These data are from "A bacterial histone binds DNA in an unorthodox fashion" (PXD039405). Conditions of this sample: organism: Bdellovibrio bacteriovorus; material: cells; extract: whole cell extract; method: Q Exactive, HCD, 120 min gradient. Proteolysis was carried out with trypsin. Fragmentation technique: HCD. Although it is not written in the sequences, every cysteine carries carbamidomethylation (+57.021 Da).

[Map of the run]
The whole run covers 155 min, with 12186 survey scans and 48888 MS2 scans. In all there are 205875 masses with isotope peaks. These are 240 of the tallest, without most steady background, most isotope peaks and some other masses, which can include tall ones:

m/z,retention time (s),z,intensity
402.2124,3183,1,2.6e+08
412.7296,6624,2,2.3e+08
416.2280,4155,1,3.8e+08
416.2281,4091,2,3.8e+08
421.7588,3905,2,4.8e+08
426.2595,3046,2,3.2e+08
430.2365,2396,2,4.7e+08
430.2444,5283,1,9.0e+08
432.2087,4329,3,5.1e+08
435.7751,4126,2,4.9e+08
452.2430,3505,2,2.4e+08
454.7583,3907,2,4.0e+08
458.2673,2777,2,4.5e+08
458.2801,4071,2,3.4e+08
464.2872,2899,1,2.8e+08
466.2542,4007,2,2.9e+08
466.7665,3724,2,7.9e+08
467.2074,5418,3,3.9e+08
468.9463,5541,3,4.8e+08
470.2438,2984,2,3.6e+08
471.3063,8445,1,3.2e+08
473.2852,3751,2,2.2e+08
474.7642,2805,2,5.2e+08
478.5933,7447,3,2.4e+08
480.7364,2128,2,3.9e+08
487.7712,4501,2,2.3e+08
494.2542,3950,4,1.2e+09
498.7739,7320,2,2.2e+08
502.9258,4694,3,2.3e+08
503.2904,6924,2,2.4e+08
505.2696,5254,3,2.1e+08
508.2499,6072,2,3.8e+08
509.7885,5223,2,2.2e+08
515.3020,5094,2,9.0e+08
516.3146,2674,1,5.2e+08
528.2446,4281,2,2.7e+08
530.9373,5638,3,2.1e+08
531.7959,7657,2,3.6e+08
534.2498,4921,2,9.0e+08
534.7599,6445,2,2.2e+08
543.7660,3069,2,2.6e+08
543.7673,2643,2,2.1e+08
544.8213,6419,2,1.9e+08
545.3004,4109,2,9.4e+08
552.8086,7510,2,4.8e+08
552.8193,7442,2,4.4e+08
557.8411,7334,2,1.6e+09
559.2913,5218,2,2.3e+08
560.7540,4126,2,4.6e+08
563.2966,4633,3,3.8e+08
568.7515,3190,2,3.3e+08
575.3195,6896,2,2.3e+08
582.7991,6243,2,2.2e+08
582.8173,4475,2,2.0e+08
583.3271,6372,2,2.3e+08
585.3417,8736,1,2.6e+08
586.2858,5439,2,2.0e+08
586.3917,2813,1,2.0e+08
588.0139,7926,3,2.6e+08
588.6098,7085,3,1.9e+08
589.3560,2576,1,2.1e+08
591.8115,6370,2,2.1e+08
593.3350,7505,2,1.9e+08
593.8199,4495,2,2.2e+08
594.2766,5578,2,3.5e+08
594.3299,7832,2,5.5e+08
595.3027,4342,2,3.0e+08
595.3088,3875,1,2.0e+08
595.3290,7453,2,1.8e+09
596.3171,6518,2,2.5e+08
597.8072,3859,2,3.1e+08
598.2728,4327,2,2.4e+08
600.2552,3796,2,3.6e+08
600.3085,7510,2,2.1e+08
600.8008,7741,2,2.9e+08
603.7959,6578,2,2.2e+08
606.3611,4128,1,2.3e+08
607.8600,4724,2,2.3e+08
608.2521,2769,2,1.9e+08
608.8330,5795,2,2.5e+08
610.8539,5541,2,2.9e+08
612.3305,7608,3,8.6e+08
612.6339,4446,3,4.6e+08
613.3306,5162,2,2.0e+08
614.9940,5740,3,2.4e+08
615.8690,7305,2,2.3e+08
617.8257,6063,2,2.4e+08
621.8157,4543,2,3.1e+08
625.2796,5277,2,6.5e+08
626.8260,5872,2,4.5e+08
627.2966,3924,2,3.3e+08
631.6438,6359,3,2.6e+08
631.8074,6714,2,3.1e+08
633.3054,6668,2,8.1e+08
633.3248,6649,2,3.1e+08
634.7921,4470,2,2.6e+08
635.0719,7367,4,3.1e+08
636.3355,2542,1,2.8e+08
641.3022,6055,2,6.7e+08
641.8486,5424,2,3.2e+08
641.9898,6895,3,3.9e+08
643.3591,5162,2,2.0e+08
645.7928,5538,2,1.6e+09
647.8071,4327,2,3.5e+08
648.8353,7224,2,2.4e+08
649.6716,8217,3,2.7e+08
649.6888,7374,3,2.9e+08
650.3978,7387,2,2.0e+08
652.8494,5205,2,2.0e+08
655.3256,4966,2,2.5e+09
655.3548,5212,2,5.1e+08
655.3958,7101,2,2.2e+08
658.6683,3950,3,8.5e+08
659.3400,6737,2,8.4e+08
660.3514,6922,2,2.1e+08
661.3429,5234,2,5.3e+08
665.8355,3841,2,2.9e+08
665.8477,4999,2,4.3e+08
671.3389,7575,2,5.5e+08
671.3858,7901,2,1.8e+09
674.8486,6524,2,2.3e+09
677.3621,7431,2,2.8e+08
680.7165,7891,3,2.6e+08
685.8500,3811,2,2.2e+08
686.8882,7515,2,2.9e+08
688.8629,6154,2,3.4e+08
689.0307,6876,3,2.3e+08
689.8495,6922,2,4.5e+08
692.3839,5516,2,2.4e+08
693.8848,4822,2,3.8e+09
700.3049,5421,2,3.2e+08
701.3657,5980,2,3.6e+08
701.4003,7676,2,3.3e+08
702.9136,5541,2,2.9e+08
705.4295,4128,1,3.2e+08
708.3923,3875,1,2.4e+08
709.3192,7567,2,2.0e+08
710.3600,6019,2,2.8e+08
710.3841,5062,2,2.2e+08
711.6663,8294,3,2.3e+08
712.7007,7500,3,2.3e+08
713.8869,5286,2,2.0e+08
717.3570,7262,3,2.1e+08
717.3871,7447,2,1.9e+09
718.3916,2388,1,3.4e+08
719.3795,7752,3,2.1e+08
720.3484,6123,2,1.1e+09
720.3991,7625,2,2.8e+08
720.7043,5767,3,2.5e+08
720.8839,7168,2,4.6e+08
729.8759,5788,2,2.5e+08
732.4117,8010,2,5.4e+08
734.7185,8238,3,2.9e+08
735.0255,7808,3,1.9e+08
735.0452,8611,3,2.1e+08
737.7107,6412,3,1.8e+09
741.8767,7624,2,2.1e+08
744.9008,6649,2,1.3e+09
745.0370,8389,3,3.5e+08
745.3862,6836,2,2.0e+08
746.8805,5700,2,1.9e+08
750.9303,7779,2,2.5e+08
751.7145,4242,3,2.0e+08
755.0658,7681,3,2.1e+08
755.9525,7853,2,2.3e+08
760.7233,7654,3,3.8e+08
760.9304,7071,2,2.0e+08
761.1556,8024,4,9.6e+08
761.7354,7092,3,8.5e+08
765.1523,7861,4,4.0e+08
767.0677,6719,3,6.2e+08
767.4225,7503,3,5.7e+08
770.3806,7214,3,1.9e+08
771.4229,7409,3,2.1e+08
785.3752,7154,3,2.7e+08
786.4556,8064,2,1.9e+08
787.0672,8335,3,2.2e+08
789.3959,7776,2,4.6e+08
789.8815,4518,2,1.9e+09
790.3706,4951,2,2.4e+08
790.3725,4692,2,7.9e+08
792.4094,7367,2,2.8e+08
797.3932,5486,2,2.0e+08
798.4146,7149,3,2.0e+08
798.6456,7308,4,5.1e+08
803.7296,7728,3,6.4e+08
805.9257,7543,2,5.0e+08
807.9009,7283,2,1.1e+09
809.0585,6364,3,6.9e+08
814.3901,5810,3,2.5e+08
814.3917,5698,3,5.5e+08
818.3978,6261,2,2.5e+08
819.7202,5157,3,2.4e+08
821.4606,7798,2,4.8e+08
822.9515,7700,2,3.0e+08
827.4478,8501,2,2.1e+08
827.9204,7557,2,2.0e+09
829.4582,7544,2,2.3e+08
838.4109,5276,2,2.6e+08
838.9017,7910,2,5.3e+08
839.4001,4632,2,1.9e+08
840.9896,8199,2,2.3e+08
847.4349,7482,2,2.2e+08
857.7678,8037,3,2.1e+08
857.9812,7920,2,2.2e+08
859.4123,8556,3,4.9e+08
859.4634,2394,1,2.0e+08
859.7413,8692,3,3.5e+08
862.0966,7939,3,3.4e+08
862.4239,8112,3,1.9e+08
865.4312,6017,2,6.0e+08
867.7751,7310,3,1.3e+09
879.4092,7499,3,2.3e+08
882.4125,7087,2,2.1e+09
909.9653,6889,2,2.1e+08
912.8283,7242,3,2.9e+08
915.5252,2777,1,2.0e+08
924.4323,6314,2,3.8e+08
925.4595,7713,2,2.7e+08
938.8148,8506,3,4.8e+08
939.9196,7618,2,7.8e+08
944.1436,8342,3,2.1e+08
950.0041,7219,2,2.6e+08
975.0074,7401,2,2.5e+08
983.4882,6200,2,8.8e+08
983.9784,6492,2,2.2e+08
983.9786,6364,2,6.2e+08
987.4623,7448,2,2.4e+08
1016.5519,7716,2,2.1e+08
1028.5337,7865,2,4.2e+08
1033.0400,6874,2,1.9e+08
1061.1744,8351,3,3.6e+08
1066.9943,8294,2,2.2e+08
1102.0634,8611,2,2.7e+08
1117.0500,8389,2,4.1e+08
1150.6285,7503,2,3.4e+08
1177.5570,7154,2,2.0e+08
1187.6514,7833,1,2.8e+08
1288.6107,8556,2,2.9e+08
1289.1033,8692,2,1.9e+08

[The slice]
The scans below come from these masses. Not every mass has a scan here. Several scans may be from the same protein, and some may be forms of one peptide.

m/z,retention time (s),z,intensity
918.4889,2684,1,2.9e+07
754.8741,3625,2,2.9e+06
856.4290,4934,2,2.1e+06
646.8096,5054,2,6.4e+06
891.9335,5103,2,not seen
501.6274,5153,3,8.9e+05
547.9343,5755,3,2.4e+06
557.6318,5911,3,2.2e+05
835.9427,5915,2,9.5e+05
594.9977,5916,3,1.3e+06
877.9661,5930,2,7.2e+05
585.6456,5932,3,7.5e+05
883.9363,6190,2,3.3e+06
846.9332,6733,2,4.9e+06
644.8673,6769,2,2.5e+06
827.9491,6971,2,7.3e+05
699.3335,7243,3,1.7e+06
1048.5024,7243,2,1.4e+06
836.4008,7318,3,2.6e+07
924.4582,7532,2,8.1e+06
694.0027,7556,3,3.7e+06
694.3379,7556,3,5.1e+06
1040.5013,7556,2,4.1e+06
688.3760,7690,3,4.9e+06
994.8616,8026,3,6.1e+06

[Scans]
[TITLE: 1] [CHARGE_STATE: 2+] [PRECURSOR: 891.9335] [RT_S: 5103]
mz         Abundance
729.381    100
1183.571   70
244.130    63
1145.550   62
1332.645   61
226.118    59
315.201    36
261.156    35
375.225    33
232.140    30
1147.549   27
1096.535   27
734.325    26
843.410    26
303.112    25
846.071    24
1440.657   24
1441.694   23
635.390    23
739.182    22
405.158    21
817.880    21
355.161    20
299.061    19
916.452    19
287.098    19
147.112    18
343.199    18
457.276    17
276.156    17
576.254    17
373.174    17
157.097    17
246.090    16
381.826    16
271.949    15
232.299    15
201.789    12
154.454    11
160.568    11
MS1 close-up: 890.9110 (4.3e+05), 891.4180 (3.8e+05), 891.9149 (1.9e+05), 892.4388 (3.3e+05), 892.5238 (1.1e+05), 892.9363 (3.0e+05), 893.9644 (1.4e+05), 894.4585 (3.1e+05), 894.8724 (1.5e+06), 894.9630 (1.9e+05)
Call: VSGVEQSGAEGM(+15.99)FIVEK
Match confidence: highly likely
Peaks accounted for:
y1 147.112
y2 276.156
y3 375.225
y10 1096.535
y11 1183.571
y13 1440.657
b3 244.130
b4 343.199
b3-H2O 226.118
a4 315.201
int. SGVE 373.174

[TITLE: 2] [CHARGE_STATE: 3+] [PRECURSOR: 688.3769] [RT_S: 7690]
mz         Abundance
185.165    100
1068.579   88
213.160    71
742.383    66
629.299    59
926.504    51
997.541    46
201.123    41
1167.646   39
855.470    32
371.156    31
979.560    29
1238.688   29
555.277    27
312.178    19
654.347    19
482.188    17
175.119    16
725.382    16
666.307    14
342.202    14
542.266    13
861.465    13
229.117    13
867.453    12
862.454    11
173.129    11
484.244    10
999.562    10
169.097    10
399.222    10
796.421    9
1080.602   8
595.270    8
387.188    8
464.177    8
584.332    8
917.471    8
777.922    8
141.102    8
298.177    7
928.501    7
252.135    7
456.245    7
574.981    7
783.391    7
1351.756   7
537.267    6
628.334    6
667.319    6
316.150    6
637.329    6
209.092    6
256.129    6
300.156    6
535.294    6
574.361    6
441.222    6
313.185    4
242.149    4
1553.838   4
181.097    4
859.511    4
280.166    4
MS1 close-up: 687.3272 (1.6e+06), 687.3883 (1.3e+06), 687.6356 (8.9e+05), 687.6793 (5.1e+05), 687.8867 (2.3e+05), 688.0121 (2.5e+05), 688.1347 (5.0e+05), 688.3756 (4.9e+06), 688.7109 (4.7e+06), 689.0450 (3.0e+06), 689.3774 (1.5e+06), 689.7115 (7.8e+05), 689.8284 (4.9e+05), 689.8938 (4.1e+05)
Call: LVEPASDLAVAAAILSTEHR
Match confidence: almost certain
Peaks accounted for:
y1 175.119
y2 312.178
y3 441.222
y4 542.266
y5 629.299
y6 742.383
y7 855.470
y8 926.504
y9 997.541
y10 1068.579
y11 1167.646
y11 2+ 584.332
y12 1238.688
y13 1351.756
y15 1553.838
y17 2+ 861.465
b2 213.160
b3 342.202
y14-NH3 2+ 725.382
y18-NH3 2+ 917.471
a2 185.165
int. PA-CO 141.102
int. PA 169.097
int. LS-CO 173.129
int. LS 201.123
int. VE 229.117
int. AVA 242.149
int. PAS 256.129
int. DLA 300.156
int. AVAA 313.185
int. SDL 316.150
int. PASD 371.156
int. ASDL 387.188
int. DLAV 399.222
int. PASDLA 555.277

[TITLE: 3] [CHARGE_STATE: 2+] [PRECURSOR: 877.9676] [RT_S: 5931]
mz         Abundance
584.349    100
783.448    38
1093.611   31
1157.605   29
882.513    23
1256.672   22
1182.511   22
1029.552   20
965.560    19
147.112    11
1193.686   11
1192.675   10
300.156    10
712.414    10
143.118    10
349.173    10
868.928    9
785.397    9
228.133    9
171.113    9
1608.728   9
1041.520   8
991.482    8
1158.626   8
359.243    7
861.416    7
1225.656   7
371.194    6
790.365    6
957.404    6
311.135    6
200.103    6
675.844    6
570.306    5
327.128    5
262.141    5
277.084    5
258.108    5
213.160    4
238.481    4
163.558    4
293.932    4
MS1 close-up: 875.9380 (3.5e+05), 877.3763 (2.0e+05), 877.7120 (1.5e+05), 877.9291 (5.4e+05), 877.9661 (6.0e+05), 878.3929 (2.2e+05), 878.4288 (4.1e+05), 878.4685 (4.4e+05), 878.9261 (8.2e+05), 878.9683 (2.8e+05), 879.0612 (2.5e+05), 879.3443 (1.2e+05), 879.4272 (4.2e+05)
Call: GLEAQVQM(+15.99)VAQPGAALR
Match confidence: almost certain
Peaks accounted for:
y3 359.243
y6 584.349
y7 712.414
y8 783.448
y9 882.513
y10 1029.552
y11 1157.605
y12 1256.672
b2 171.113
b3 300.156
b4 371.194
y10-CH4SO 965.560
y11-CH4SO 1093.611
y12-CH4SO 1192.675
a2 143.118
int. AQ 200.103
int. QV 228.133
y12-CH4SO iso1 1193.686

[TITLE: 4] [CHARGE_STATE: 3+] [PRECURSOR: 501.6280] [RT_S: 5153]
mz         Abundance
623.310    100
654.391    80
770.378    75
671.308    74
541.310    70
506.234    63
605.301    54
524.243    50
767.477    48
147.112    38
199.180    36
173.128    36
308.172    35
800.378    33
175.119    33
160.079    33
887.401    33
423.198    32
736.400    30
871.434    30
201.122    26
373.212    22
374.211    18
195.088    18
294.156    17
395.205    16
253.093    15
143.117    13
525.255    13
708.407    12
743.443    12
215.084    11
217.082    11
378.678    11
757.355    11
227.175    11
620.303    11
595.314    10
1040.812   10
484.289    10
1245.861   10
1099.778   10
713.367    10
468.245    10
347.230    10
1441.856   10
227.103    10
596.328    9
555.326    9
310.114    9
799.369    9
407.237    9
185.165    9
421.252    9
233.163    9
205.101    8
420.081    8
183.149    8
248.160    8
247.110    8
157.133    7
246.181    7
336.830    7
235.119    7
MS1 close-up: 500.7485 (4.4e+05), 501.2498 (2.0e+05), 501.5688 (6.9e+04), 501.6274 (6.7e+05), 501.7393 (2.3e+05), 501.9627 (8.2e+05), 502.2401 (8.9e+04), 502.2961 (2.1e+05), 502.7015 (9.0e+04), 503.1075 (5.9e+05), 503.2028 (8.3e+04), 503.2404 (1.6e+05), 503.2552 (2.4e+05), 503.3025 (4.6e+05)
Call: HDGITVILIGHVTK
Match confidence: almost certain
Peaks accounted for:
y1 147.112
y2 248.160
y3 347.230
y4 484.289
y5 541.310
y6 654.391
y7 767.477
b2 253.093
b3 310.114
b4 423.198
b5 524.243
b6 623.310
b7 736.400
b5-H2O 506.234
b6-H2O 605.301
a4 395.205
a7 708.407
int. TV-CO 173.128
int. GH 195.088
int. IL-CO 199.180
int. TV 201.122
int. IL 227.175
int. GHV 294.156
int. IGH 308.172
int. IGHV 407.237
int. LIGH 421.252

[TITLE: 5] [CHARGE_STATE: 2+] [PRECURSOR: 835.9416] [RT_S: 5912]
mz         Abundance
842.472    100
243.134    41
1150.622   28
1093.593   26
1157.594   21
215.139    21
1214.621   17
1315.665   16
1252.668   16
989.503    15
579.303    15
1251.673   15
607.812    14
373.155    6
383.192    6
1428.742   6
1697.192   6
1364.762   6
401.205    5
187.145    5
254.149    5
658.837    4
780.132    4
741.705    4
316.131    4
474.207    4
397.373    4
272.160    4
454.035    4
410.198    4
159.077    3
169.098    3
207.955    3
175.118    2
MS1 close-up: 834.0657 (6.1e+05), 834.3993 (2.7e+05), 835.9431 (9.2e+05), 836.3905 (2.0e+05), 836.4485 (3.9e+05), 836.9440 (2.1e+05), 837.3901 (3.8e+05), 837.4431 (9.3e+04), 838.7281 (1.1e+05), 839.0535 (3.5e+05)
Call: IEITGPAM(+15.99)PTEVQLR
Match confidence: almost certain
Peaks accounted for:
y1 175.118
y7 842.472
y8 989.503
y10 1157.594
y10 2+ 579.303
y11 1214.621
y11 2+ 607.812
y12 1315.665
y13 1428.742
b2 243.134
y10-CH4SO 1093.593
y11-CH4SO 1150.622
y12-CH4SO 1251.673
a2 215.139
int. TG 159.077
int. PA 169.098
int. ITG-H2O 254.149
int. ITG 272.160
int. PAM(+15.99) 316.131
int. GPAM(+15.99) 373.155
int. EITG 401.205
y12-CH4SO iso1 1252.668

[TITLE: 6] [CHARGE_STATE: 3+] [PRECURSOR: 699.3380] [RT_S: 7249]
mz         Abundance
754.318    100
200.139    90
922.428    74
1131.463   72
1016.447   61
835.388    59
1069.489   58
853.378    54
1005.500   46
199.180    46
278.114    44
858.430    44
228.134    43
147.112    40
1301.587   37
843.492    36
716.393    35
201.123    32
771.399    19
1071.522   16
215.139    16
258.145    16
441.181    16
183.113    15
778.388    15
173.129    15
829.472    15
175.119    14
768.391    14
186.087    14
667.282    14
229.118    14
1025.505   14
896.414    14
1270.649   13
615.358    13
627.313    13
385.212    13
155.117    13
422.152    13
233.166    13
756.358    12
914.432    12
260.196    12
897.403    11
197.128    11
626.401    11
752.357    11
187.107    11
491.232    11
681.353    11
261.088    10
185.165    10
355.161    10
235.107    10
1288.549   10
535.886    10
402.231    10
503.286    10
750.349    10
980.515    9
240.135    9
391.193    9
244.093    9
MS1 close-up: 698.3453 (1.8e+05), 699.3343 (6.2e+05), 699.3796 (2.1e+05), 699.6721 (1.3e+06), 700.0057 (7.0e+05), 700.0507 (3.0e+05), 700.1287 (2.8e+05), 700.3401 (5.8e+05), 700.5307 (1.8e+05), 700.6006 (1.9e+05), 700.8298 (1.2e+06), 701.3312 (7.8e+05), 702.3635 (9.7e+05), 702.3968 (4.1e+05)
Call: NIQGDVEASLFSGQM(+15.99)NIEK
Match confidence: almost certain
Peaks accounted for:
y1 147.112
y4 503.286
y6 778.388
y7 835.388
y8 922.428
y9 1069.489
b2 228.134
b6 627.313
b7 756.358
b9 914.432
y2-H2O 258.145
y7-CH4SO 771.399
y8-CH4SO 858.430
y9-CH4SO 1005.500
b9-H2O 896.414
b9-NH3 897.403
b13-NH3 1301.587
a2 200.139

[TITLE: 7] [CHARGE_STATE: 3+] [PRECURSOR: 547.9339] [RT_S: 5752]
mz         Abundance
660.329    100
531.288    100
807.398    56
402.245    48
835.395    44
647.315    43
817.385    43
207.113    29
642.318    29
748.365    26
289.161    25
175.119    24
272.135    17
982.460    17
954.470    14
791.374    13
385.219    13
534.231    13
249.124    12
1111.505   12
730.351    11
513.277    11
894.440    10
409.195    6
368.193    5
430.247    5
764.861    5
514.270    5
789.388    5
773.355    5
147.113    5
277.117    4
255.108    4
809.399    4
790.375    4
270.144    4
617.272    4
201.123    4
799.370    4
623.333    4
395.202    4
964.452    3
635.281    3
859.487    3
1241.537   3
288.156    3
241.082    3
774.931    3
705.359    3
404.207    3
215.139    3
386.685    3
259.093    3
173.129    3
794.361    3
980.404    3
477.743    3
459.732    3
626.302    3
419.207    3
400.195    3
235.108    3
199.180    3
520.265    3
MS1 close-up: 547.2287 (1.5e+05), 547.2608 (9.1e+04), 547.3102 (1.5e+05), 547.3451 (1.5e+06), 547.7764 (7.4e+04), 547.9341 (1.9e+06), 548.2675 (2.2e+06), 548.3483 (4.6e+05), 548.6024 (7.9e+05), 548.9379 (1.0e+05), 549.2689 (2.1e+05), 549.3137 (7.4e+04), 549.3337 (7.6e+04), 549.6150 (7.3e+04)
Call: LDRFDTSFEELNR
Match confidence: almost certain
Peaks accounted for:
y1 175.119
y2 289.161
y3 402.245
y4 531.288
y5 660.329
y6 807.398
y6 2+ 404.207
y12 2+ 764.861
b3 385.219
b5 647.315
b6 748.365
b7 835.395
b8 982.460
b9 1111.505
y2-NH3 272.135
y4-H2O 513.277
y5-H2O 642.318
y6-H2O 789.388
y6-NH3 790.375
y6-H2O 2+ 395.202
b3-NH3 368.193
b6-H2O 730.351
b7-H2O 817.385
b7-H2O 2+ 409.195
b8-H2O 964.452
a2 201.123
a8 954.470
int. SF-CO 207.113
int. SF 235.108
int. EE-H2O 241.082
int. FE-CO 249.124
int. EE 259.093
int. FE 277.117
int. DRF 419.207
int. DRFD 534.231

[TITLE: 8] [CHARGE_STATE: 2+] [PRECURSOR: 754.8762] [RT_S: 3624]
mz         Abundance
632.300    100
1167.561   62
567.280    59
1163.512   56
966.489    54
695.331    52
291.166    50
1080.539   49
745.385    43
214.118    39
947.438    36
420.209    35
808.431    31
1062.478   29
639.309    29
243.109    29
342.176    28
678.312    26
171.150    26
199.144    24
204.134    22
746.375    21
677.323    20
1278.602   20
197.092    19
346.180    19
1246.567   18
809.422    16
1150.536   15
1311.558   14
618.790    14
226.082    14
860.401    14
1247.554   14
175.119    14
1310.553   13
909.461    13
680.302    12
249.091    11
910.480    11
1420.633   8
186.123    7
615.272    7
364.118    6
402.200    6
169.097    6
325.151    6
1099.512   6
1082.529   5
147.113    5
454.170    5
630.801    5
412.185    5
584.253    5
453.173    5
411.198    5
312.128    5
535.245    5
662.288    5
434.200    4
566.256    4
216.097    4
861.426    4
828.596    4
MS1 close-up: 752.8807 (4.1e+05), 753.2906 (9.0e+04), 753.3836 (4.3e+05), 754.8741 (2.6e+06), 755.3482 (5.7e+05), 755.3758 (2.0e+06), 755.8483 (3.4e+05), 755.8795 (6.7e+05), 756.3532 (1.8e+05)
Call: VNQSNGTIQFESGK
Match confidence: highly likely
Peaks accounted for:
y1 147.113
y2 204.134
y3 291.166
y4 420.209
y5 567.280
y6 695.331
y7 808.431
y8 909.461
y9 966.489
y10 1080.539
y11 1167.561
b2 214.118
b3 342.176
y4-H2O 402.200
y6-H2O 677.323
y6-NH3 678.312
y11-NH3 1150.536
y12-NH3 1278.602
y12-H2O 2+ 639.309
b2-NH3 197.092
b3-NH3 325.151
b4-H2O 411.198
b4-NH3 412.185
a2 186.123
int. QS 216.097
int. NQ 243.109
Probable second peptide in the scan: VVM(+15.99)TDSDLPTGSDR (2+, m/z 754.85): y1 175.119, b2 199.144, b3 346.180, y4 434.200, y5 535.245, y6 632.300, y7 745.385, y9 947.438, y11 1163.512, y12 1310.553

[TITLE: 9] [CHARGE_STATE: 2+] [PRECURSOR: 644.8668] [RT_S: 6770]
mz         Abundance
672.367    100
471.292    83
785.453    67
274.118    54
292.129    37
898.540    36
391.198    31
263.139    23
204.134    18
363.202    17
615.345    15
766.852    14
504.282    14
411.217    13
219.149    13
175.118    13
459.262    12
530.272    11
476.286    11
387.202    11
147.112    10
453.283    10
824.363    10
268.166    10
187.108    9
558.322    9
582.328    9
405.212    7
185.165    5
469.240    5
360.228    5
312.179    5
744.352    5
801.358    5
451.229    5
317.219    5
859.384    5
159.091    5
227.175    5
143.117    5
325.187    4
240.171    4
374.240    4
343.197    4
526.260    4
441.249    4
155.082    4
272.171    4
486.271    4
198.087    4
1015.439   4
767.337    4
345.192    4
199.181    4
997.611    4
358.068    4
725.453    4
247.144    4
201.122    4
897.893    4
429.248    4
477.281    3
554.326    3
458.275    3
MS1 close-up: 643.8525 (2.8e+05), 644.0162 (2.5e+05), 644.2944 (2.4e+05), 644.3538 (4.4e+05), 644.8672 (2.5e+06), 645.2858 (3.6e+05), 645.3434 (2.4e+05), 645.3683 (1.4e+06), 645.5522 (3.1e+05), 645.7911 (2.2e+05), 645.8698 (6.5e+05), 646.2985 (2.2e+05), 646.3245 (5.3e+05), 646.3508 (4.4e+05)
Call: GSFVLLGGSPGIGK
Match confidence: almost certain
Peaks accounted for:
y1 147.112
y2 204.134
y3 317.219
y4 374.240
y5 471.292
y6 558.322
y7 615.345
y8 672.367
y9 785.453
y10 898.540
y11 997.611
b3 292.129
b4 391.198
b5 504.282
y2-NH3 187.108
b3-H2O 274.118
b5-H2O 486.271
a4 363.202
a5 476.286
int. PG 155.082
int. LL-CO 199.181
int. FV-CO 219.149
int. LL 227.175
int. FV 247.144
int. PGI 268.166
int. PGIG 325.187
int. FVL 360.228

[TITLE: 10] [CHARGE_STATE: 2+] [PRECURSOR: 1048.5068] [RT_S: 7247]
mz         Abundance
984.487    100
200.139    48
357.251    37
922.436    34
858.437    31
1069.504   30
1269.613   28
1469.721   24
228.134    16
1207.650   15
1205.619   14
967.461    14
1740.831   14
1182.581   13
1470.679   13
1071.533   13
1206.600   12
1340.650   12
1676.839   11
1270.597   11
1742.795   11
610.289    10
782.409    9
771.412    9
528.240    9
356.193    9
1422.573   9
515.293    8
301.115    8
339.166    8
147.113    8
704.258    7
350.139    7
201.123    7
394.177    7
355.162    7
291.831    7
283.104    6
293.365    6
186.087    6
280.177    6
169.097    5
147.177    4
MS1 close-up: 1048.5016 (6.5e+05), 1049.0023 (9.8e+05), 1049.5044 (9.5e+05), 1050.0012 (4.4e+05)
Same neutral mass as scan 6, at another charge and at about the same time. Recurring here: that scan's b2, y1, y8 and y9.
Call: NIQGDVEASLFSGQM(+15.99)NIEK
Match confidence: almost certain
Peaks accounted for:
y1 147.113
y8 922.436
y9 1069.504
y10 1182.581
y11 1269.613
y12 1340.650
b2 228.134
b3 356.193
b5 528.240
y8-CH4SO 858.437
y11-CH4SO 1205.619
b3-NH3 339.166
b6-NH3 610.289
a2 200.139
int. QGD 301.115

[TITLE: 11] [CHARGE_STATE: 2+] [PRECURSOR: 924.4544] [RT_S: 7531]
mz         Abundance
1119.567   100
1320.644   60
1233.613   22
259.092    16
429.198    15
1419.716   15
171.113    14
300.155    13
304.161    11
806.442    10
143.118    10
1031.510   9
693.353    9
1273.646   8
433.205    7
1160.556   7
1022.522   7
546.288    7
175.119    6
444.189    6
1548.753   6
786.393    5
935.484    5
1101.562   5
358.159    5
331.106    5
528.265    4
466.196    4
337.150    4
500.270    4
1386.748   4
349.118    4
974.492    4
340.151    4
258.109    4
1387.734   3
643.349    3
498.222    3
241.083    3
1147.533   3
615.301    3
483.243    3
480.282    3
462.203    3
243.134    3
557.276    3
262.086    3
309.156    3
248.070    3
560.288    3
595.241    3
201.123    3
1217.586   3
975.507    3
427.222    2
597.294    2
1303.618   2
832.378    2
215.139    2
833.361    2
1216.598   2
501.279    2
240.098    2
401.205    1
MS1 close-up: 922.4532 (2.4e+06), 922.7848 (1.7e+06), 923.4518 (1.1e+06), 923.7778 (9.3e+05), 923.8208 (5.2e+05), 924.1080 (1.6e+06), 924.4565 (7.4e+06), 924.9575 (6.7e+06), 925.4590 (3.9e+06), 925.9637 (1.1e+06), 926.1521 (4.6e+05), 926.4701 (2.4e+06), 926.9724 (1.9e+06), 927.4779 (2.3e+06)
Call: GLEEVSNPSELFLEER
Match confidence: almost certain
Peaks accounted for:
y1 175.119
y2 304.161
y3 433.205
y4 546.288
y5 693.353
y6 806.442
y7 935.484
y8 1022.522
y9 1119.567
y9 2+ 560.288
y10 1233.613
y11 1320.644
y12 1419.716
y13 1548.753
b2 171.113
b3 300.155
b4 429.198
b5 528.265
b6 615.301
y9-H2O 1101.562
y11-NH3 1303.618
b6-H2O 597.294
a2 143.118
a4 401.205
a5 500.270
int. LE-CO 215.139
int. EE-H2O 241.083
int. LE 243.134
int. EE 259.092
int. EEV-H2O 340.151
int. EEV 358.159
int. PSEL 427.222

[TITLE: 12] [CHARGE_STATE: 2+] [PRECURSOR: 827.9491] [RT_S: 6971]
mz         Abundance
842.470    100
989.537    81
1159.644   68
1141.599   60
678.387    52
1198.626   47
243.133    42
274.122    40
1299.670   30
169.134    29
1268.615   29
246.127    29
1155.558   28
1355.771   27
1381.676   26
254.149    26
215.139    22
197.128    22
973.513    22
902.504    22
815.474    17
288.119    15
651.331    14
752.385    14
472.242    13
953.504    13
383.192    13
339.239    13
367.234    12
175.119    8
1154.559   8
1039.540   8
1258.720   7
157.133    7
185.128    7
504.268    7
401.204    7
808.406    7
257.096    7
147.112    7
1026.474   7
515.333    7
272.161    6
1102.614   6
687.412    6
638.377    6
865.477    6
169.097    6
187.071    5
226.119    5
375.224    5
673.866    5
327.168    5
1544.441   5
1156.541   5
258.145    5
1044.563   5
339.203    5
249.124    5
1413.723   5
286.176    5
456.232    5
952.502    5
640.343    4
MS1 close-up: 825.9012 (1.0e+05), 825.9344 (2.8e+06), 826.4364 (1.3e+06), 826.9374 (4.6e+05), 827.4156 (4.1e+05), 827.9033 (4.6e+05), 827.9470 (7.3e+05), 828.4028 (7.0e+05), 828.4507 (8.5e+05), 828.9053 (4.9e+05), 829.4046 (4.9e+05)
Compared with scan 5, the neutral mass is about 15.98 Da lighter. The peaks in common include that scan's b2, y1 and y7. Moved by the same mass: scan 5's y8 to 973.513, y10 to 1141.599, y11 to 1198.626, y12 to 1299.670.
Call: IEITGPAMPTEVQLR
Match confidence: almost certain
Peaks accounted for:
y1 175.119
y4 515.333
y7 842.470
y8 973.513
y9 1044.563
y10 1141.599
y11 1198.626
y12 1299.670
b2 243.133
a2 215.139
int. GPA 226.119
int. ITG-H2O 254.149
int. ITG 272.161
int. TGPA 327.168
int. EITG 401.204

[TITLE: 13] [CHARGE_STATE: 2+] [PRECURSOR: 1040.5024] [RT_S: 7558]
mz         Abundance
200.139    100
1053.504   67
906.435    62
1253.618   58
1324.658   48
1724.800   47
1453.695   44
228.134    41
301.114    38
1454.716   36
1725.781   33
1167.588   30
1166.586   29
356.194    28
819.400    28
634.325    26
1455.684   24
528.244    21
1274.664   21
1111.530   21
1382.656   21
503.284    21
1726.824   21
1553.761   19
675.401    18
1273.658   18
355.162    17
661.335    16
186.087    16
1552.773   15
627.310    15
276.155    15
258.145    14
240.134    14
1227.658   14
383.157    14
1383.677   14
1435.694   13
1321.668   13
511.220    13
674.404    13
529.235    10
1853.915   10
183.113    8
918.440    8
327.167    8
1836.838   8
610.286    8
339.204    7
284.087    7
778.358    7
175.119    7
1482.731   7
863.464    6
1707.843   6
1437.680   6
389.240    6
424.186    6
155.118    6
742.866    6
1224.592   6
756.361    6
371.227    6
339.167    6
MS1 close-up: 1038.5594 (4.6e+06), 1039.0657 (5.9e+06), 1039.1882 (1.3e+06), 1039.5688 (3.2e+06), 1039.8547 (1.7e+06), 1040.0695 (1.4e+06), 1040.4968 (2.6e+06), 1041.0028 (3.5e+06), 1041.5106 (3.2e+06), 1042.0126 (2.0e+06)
Against scan 6, this peptide measures about 16.00 Da lighter. Shared peaks include scan 6's b2, b6, b7 and y4. Moved by the same mass: that scan's y7 to 819.400, y8 to 906.435, y9 to 1053.504.
Call: NIQGDVEASLFSGQMNIEK
Match confidence: almost certain
Peaks accounted for:
y2 276.155
y3 389.240
y4 503.284
y5 634.325
y7 819.400
y8 906.435
y9 1053.504
y10 1166.586
y11 1253.618
y12 1324.658
y13 1453.695
y14 1552.773
y16 1724.800
b2 228.134
b3 356.194
b5 528.244
b6 627.310
b7 756.361
y2-H2O 258.145
y3-H2O 371.227
y13-H2O 1435.694
y17-NH3 2+ 918.440
b3-NH3 339.167
b5-NH3 511.220
b6-NH3 610.286
a2 200.139
int. QG 186.087
int. QGD 301.114
y10 iso1 1167.588

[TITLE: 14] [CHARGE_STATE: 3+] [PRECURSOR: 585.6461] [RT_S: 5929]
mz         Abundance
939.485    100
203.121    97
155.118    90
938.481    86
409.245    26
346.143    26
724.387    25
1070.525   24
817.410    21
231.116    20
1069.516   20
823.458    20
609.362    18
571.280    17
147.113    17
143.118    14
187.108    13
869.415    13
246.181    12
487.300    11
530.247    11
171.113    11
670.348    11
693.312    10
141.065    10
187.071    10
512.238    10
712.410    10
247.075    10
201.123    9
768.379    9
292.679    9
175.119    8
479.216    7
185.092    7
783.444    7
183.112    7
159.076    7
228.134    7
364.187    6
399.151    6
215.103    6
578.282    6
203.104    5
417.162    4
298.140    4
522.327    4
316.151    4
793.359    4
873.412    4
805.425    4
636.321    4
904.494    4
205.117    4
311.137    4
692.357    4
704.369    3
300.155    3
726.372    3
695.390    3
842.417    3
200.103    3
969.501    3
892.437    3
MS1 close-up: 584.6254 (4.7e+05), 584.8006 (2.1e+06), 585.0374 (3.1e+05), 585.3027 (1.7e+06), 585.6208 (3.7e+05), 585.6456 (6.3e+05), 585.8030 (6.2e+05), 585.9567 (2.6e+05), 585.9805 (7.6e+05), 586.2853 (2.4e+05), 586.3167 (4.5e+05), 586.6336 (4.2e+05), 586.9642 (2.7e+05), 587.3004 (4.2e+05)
Same neutral mass as scan 3, in a different charge state and at about the same time. The peaks in common include that scan's b2, b3, y7 and y8.
Call: GLEAQVQM(+15.99)VAQPGAALR
Match confidence: highly likely
Peaks accounted for:
y1 175.119
y5 487.300
y6 2+ 292.679
y7 712.410
y8 783.444
b2 171.113
b3 300.155
b7 726.372
b8 873.412
a2 143.118
Probable second peptide in the scan: VMDVDSLYVK (2+, m/z 584.80): y1 147.113, b2 231.116, y2 246.181, b3 346.143, y3 409.245, y4 522.327, y5 609.362, y6 724.387, y7 823.458, y8 938.481, y9 1069.516

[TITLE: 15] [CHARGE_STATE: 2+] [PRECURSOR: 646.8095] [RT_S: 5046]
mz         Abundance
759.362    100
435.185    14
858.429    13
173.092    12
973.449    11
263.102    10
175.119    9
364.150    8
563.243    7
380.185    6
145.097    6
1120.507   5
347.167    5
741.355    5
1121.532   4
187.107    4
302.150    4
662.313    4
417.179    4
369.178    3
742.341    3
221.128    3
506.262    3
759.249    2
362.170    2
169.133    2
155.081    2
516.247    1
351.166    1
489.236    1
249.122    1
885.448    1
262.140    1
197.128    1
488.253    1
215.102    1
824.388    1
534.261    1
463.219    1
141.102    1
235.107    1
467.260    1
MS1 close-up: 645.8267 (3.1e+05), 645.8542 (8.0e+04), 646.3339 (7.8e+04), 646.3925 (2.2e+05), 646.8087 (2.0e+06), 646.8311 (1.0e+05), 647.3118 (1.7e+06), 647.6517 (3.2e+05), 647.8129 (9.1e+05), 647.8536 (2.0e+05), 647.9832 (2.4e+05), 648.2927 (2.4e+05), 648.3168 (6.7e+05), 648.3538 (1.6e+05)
Call: ATFDVPVSEGDR
Match confidence: almost certain
Peaks accounted for:
y1 175.119
y3 347.167
y5 563.243
y6 662.313
y7 759.362
y7 2+ 380.185
y8 858.429
y9 973.449
b2 173.092
b4 435.185
b5 534.261
y7-H2O 741.355
y7-NH3 742.341
b2-H2O 155.081
b3-H2O 302.150
b4-H2O 417.179
b5-H2O 516.247
a2 145.097
a5 506.262
int. VP-CO 169.133
int. VS 187.107
int. VP 197.128
int. DV 215.102
int. TF-CO 221.128
int. FD-CO 235.107
int. TF 249.122
int. FD 263.102
int. FDV 362.170
int. TFD 364.150
int. TFDV 463.219

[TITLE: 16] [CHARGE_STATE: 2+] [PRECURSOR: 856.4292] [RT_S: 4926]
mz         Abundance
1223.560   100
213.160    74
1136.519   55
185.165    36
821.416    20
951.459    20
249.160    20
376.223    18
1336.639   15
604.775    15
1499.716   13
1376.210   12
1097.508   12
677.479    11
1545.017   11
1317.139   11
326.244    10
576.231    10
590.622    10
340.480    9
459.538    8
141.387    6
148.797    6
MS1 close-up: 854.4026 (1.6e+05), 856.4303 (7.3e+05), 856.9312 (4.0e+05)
Call: VLYISGEESVSQTGSR
Match confidence: highly likely
Peaks accounted for:
y8 821.416
y11 1136.519
y12 1223.560
y13 1336.639
y14 1499.716
b2 213.160
b3 376.223
a2 185.165

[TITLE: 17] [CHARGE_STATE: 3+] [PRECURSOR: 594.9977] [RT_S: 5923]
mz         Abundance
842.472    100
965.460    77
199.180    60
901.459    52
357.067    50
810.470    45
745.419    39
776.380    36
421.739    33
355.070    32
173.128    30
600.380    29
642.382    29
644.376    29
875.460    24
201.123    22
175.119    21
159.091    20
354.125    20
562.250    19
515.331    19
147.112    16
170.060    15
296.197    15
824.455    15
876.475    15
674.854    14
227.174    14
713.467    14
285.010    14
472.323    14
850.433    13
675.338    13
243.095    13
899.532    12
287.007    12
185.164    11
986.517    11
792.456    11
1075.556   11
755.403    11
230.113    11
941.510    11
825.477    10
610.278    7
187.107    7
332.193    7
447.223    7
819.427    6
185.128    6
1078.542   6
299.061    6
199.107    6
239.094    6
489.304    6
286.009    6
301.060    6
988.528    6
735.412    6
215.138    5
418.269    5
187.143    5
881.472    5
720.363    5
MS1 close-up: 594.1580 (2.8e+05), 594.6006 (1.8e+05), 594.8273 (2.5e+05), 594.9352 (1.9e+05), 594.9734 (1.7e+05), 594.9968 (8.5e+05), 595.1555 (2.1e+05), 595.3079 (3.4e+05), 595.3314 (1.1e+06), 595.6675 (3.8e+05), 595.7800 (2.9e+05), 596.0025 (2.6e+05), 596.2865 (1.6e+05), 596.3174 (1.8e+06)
Compared with scan 12, this peptide measures about 128.09 Da heavier. Recurring here: that scan's y1, y4 and y7.
Call: KIEITGPAMPTEVQLR
Match confidence: highly likely
Peaks accounted for:
y1 175.119
y4 515.331
y5 644.376
y6 745.419
y7 842.472
y7 2+ 421.739
b6 642.382
b8 810.470
b9 941.510
y7-H2O 824.455
y15-NH3 2+ 819.427
b8-H2O 792.456

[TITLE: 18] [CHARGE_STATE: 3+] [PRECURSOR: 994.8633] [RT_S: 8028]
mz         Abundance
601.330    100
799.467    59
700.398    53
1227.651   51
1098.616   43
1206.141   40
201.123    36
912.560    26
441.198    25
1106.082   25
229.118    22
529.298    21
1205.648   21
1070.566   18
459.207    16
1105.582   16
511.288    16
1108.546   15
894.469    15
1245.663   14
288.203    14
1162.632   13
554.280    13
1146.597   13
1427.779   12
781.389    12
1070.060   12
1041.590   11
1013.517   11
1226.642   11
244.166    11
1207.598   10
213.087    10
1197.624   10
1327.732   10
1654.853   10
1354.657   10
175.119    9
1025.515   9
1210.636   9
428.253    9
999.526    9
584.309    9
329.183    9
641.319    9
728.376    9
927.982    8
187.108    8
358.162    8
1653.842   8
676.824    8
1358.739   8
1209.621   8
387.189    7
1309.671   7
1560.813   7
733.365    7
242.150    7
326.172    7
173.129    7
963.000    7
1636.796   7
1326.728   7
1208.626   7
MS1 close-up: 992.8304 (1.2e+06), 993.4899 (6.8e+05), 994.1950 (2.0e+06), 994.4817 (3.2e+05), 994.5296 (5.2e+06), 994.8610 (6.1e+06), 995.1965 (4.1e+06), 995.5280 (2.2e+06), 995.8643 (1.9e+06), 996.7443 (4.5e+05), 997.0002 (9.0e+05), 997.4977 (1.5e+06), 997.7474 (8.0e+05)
Call: VSIQTPPGSGASLNLMTVEGEIVVPSELR as its M+2 isotope
Match confidence: almost certain
Peaks accounted for:
y1 175.119
y2 288.203
y5 601.330
y6 700.398
y7 799.467
y8 912.560
y9 1041.590
y10 1098.616
y11 1227.651
y12 1326.728
y13 1427.779
y24 2+ 1226.642
y26 3+ 894.469
b2 187.108
b4 428.253
b5 529.298
b14 1309.671
b17 1654.853
y5-NH3 584.309
y11-NH3 1210.636
b5-H2O 511.288
int. SI-CO 173.129
int. SI 201.123
int. VE 229.118
int. IQ 242.150
int. SIQ 329.183
int. TVEG 387.189
y12 iso1 1327.732

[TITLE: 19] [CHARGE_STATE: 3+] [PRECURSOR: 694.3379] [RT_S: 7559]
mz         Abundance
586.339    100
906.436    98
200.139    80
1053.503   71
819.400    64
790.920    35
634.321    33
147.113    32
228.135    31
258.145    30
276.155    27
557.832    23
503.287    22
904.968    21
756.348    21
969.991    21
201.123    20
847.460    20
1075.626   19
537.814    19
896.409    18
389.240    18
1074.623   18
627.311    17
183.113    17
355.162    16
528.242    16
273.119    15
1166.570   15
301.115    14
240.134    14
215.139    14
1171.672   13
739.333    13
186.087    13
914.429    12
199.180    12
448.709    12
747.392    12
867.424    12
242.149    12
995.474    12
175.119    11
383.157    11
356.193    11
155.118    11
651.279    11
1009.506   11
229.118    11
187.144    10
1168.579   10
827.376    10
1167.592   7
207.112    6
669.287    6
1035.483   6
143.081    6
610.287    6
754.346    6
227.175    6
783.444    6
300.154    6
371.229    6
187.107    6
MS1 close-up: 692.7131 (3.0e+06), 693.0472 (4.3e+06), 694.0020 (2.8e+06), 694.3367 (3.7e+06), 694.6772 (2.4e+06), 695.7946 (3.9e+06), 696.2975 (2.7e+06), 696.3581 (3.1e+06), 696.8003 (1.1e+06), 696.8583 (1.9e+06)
Call: NIQGDVEASLFSGQMNIEK as its M+1 isotope
Match confidence: almost certain
Peaks accounted for:
y1 147.113
y2 276.155
y3 389.240
y4 503.287
y5 634.321
y7 819.400
y8 906.436
y9 1053.503
b2 228.135
b3 356.193
b5 528.242
b6 627.311
b7 756.348
b9 914.429
y2-H2O 258.145
y3-H2O 371.229
y9-H2O 1035.483
b6-NH3 610.287
b7-NH3 739.333
b9-H2O 896.409
b10-H2O 1009.506
a2 200.139
int. SL-H2O 183.113
int. QG 186.087
int. SL 201.123
int. VE 229.118
int. IQ 242.149
int. SGQ 273.119
int. VEA 300.154
int. QGD 301.115

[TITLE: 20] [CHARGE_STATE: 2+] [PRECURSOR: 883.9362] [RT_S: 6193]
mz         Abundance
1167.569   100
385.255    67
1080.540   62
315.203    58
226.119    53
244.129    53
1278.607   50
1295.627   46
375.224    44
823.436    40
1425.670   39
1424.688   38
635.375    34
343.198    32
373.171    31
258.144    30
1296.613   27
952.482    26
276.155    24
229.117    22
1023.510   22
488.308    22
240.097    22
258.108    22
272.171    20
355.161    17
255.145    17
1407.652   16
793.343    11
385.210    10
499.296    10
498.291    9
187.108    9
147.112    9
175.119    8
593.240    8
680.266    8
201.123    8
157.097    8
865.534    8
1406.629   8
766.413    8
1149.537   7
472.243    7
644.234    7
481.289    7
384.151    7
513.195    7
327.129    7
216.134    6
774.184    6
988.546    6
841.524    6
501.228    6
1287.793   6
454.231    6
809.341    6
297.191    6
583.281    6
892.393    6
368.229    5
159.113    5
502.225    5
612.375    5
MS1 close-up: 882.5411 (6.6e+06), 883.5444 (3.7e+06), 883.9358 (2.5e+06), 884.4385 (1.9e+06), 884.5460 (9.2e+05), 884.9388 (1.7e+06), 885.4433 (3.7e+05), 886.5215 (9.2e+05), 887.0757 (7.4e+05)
Against scan 1, the neutral mass is about 15.99 Da lighter. Recurring here: that scan's b3, b4, y1, y2 and y3. Shifted by that mass: that scan's y10 to 1080.540, y11 to 1167.569.
Call: VSGVEQSGAEGMFIVEK
Match confidence: almost certain
Peaks accounted for:
y1 147.112
y2 276.155
y3 375.224
y4 488.308
y5 635.375
y6 766.413
y7 823.436
y8 952.482
y9 1023.510
y10 1080.540
y11 1167.569
y12 1295.627
b2 187.108
b3 244.129
b4 343.198
b5 472.243
y2-H2O 258.144
y12-NH3 1278.607
y13-NH3 1407.652
b3-H2O 226.119
b5-H2O 454.231
a2 159.113
a3 216.134
a4 315.203
int. GV 157.097
int. VE-CO 201.123
int. VE 229.117
int. EQ-H2O 240.097
int. EQ 258.108
int. SGVE 373.171

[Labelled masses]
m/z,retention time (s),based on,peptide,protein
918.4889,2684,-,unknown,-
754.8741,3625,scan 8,VNQSNGTIQFESGK,DUF4097 domain-containing protein (Q6MLC0)
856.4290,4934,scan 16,VLYISGEESVSQTGSR,radA
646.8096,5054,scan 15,ATFDVPVSEGDR,DUF4097 domain-containing protein (Q6MLC0)
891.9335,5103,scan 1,VSGVEQSGAEGM(+15.99)FIVEK,DUF4097 domain-containing protein (Q6MLC0)
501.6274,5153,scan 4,HDGITVILIGHVTK,radA
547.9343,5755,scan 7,LDRFDTSFEELNR,radA
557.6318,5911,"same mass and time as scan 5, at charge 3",IEITGPAM(+15.99)PTEVQLR,DUF4097 domain-containing protein (Q6MLC0)
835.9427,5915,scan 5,IEITGPAM(+15.99)PTEVQLR,DUF4097 domain-containing protein (Q6MLC0)
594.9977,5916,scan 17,KIEITGPAMPTEVQLR,DUF4097 domain-containing protein (Q6MLC0)
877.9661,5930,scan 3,GLEAQVQM(+15.99)VAQPGAALR,DUF4097 domain-containing protein (Q6MLC0)
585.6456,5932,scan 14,GLEAQVQM(+15.99)VAQPGAALR,DUF4097 domain-containing protein (Q6MLC0)
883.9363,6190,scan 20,VSGVEQSGAEGMFIVEK,DUF4097 domain-containing protein (Q6MLC0)
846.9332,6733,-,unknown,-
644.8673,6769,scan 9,GSFVLLGGSPGIGK,radA
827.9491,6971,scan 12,IEITGPAMPTEVQLR,DUF4097 domain-containing protein (Q6MLC0)
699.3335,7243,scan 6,NIQGDVEASLFSGQM(+15.99)NIEK,DUF4097 domain-containing protein (Q6MLC0)
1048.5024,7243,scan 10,NIQGDVEASLFSGQM(+15.99)NIEK,DUF4097 domain-containing protein (Q6MLC0)
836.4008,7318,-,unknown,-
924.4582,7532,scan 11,GLEEVSNPSELFLEER,radA
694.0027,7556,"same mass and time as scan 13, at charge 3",NIQGDVEASLFSGQMNIEK,DUF4097 domain-containing protein (Q6MLC0)
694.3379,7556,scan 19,NIQGDVEASLFSGQMNIEK as its M+1 isotope,DUF4097 domain-containing protein (Q6MLC0)
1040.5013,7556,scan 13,NIQGDVEASLFSGQMNIEK,DUF4097 domain-containing protein (Q6MLC0)
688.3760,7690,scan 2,LVEPASDLAVAAAILSTEHR,radA
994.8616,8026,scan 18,VSIQTPPGSGASLNLMTVEGEIVVPSELR as its M+2 isotope,DUF4097 domain-containing protein (Q6MLC0)

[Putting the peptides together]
- Scans 1, 3, 5, 6, 8, 10, 12, 13, 14, 15, 17, 18, 19 and 20: 8 peptides of DUF4097 domain-containing protein (Bd2093, Q6MLC0). These scans cover residues 26-37, 42-75, 106-121, 183-201, 217-230 and 270-298 of its 333 residues.
- Scans 2, 4, 7, 9, 11 and 16: 6 peptides of DNA repair protein RadA (radA, Q6MJQ7). These scans cover residues 75-87, 96-109, 127-142, 212-225, 278-293 and 370-389 of its 463 residues.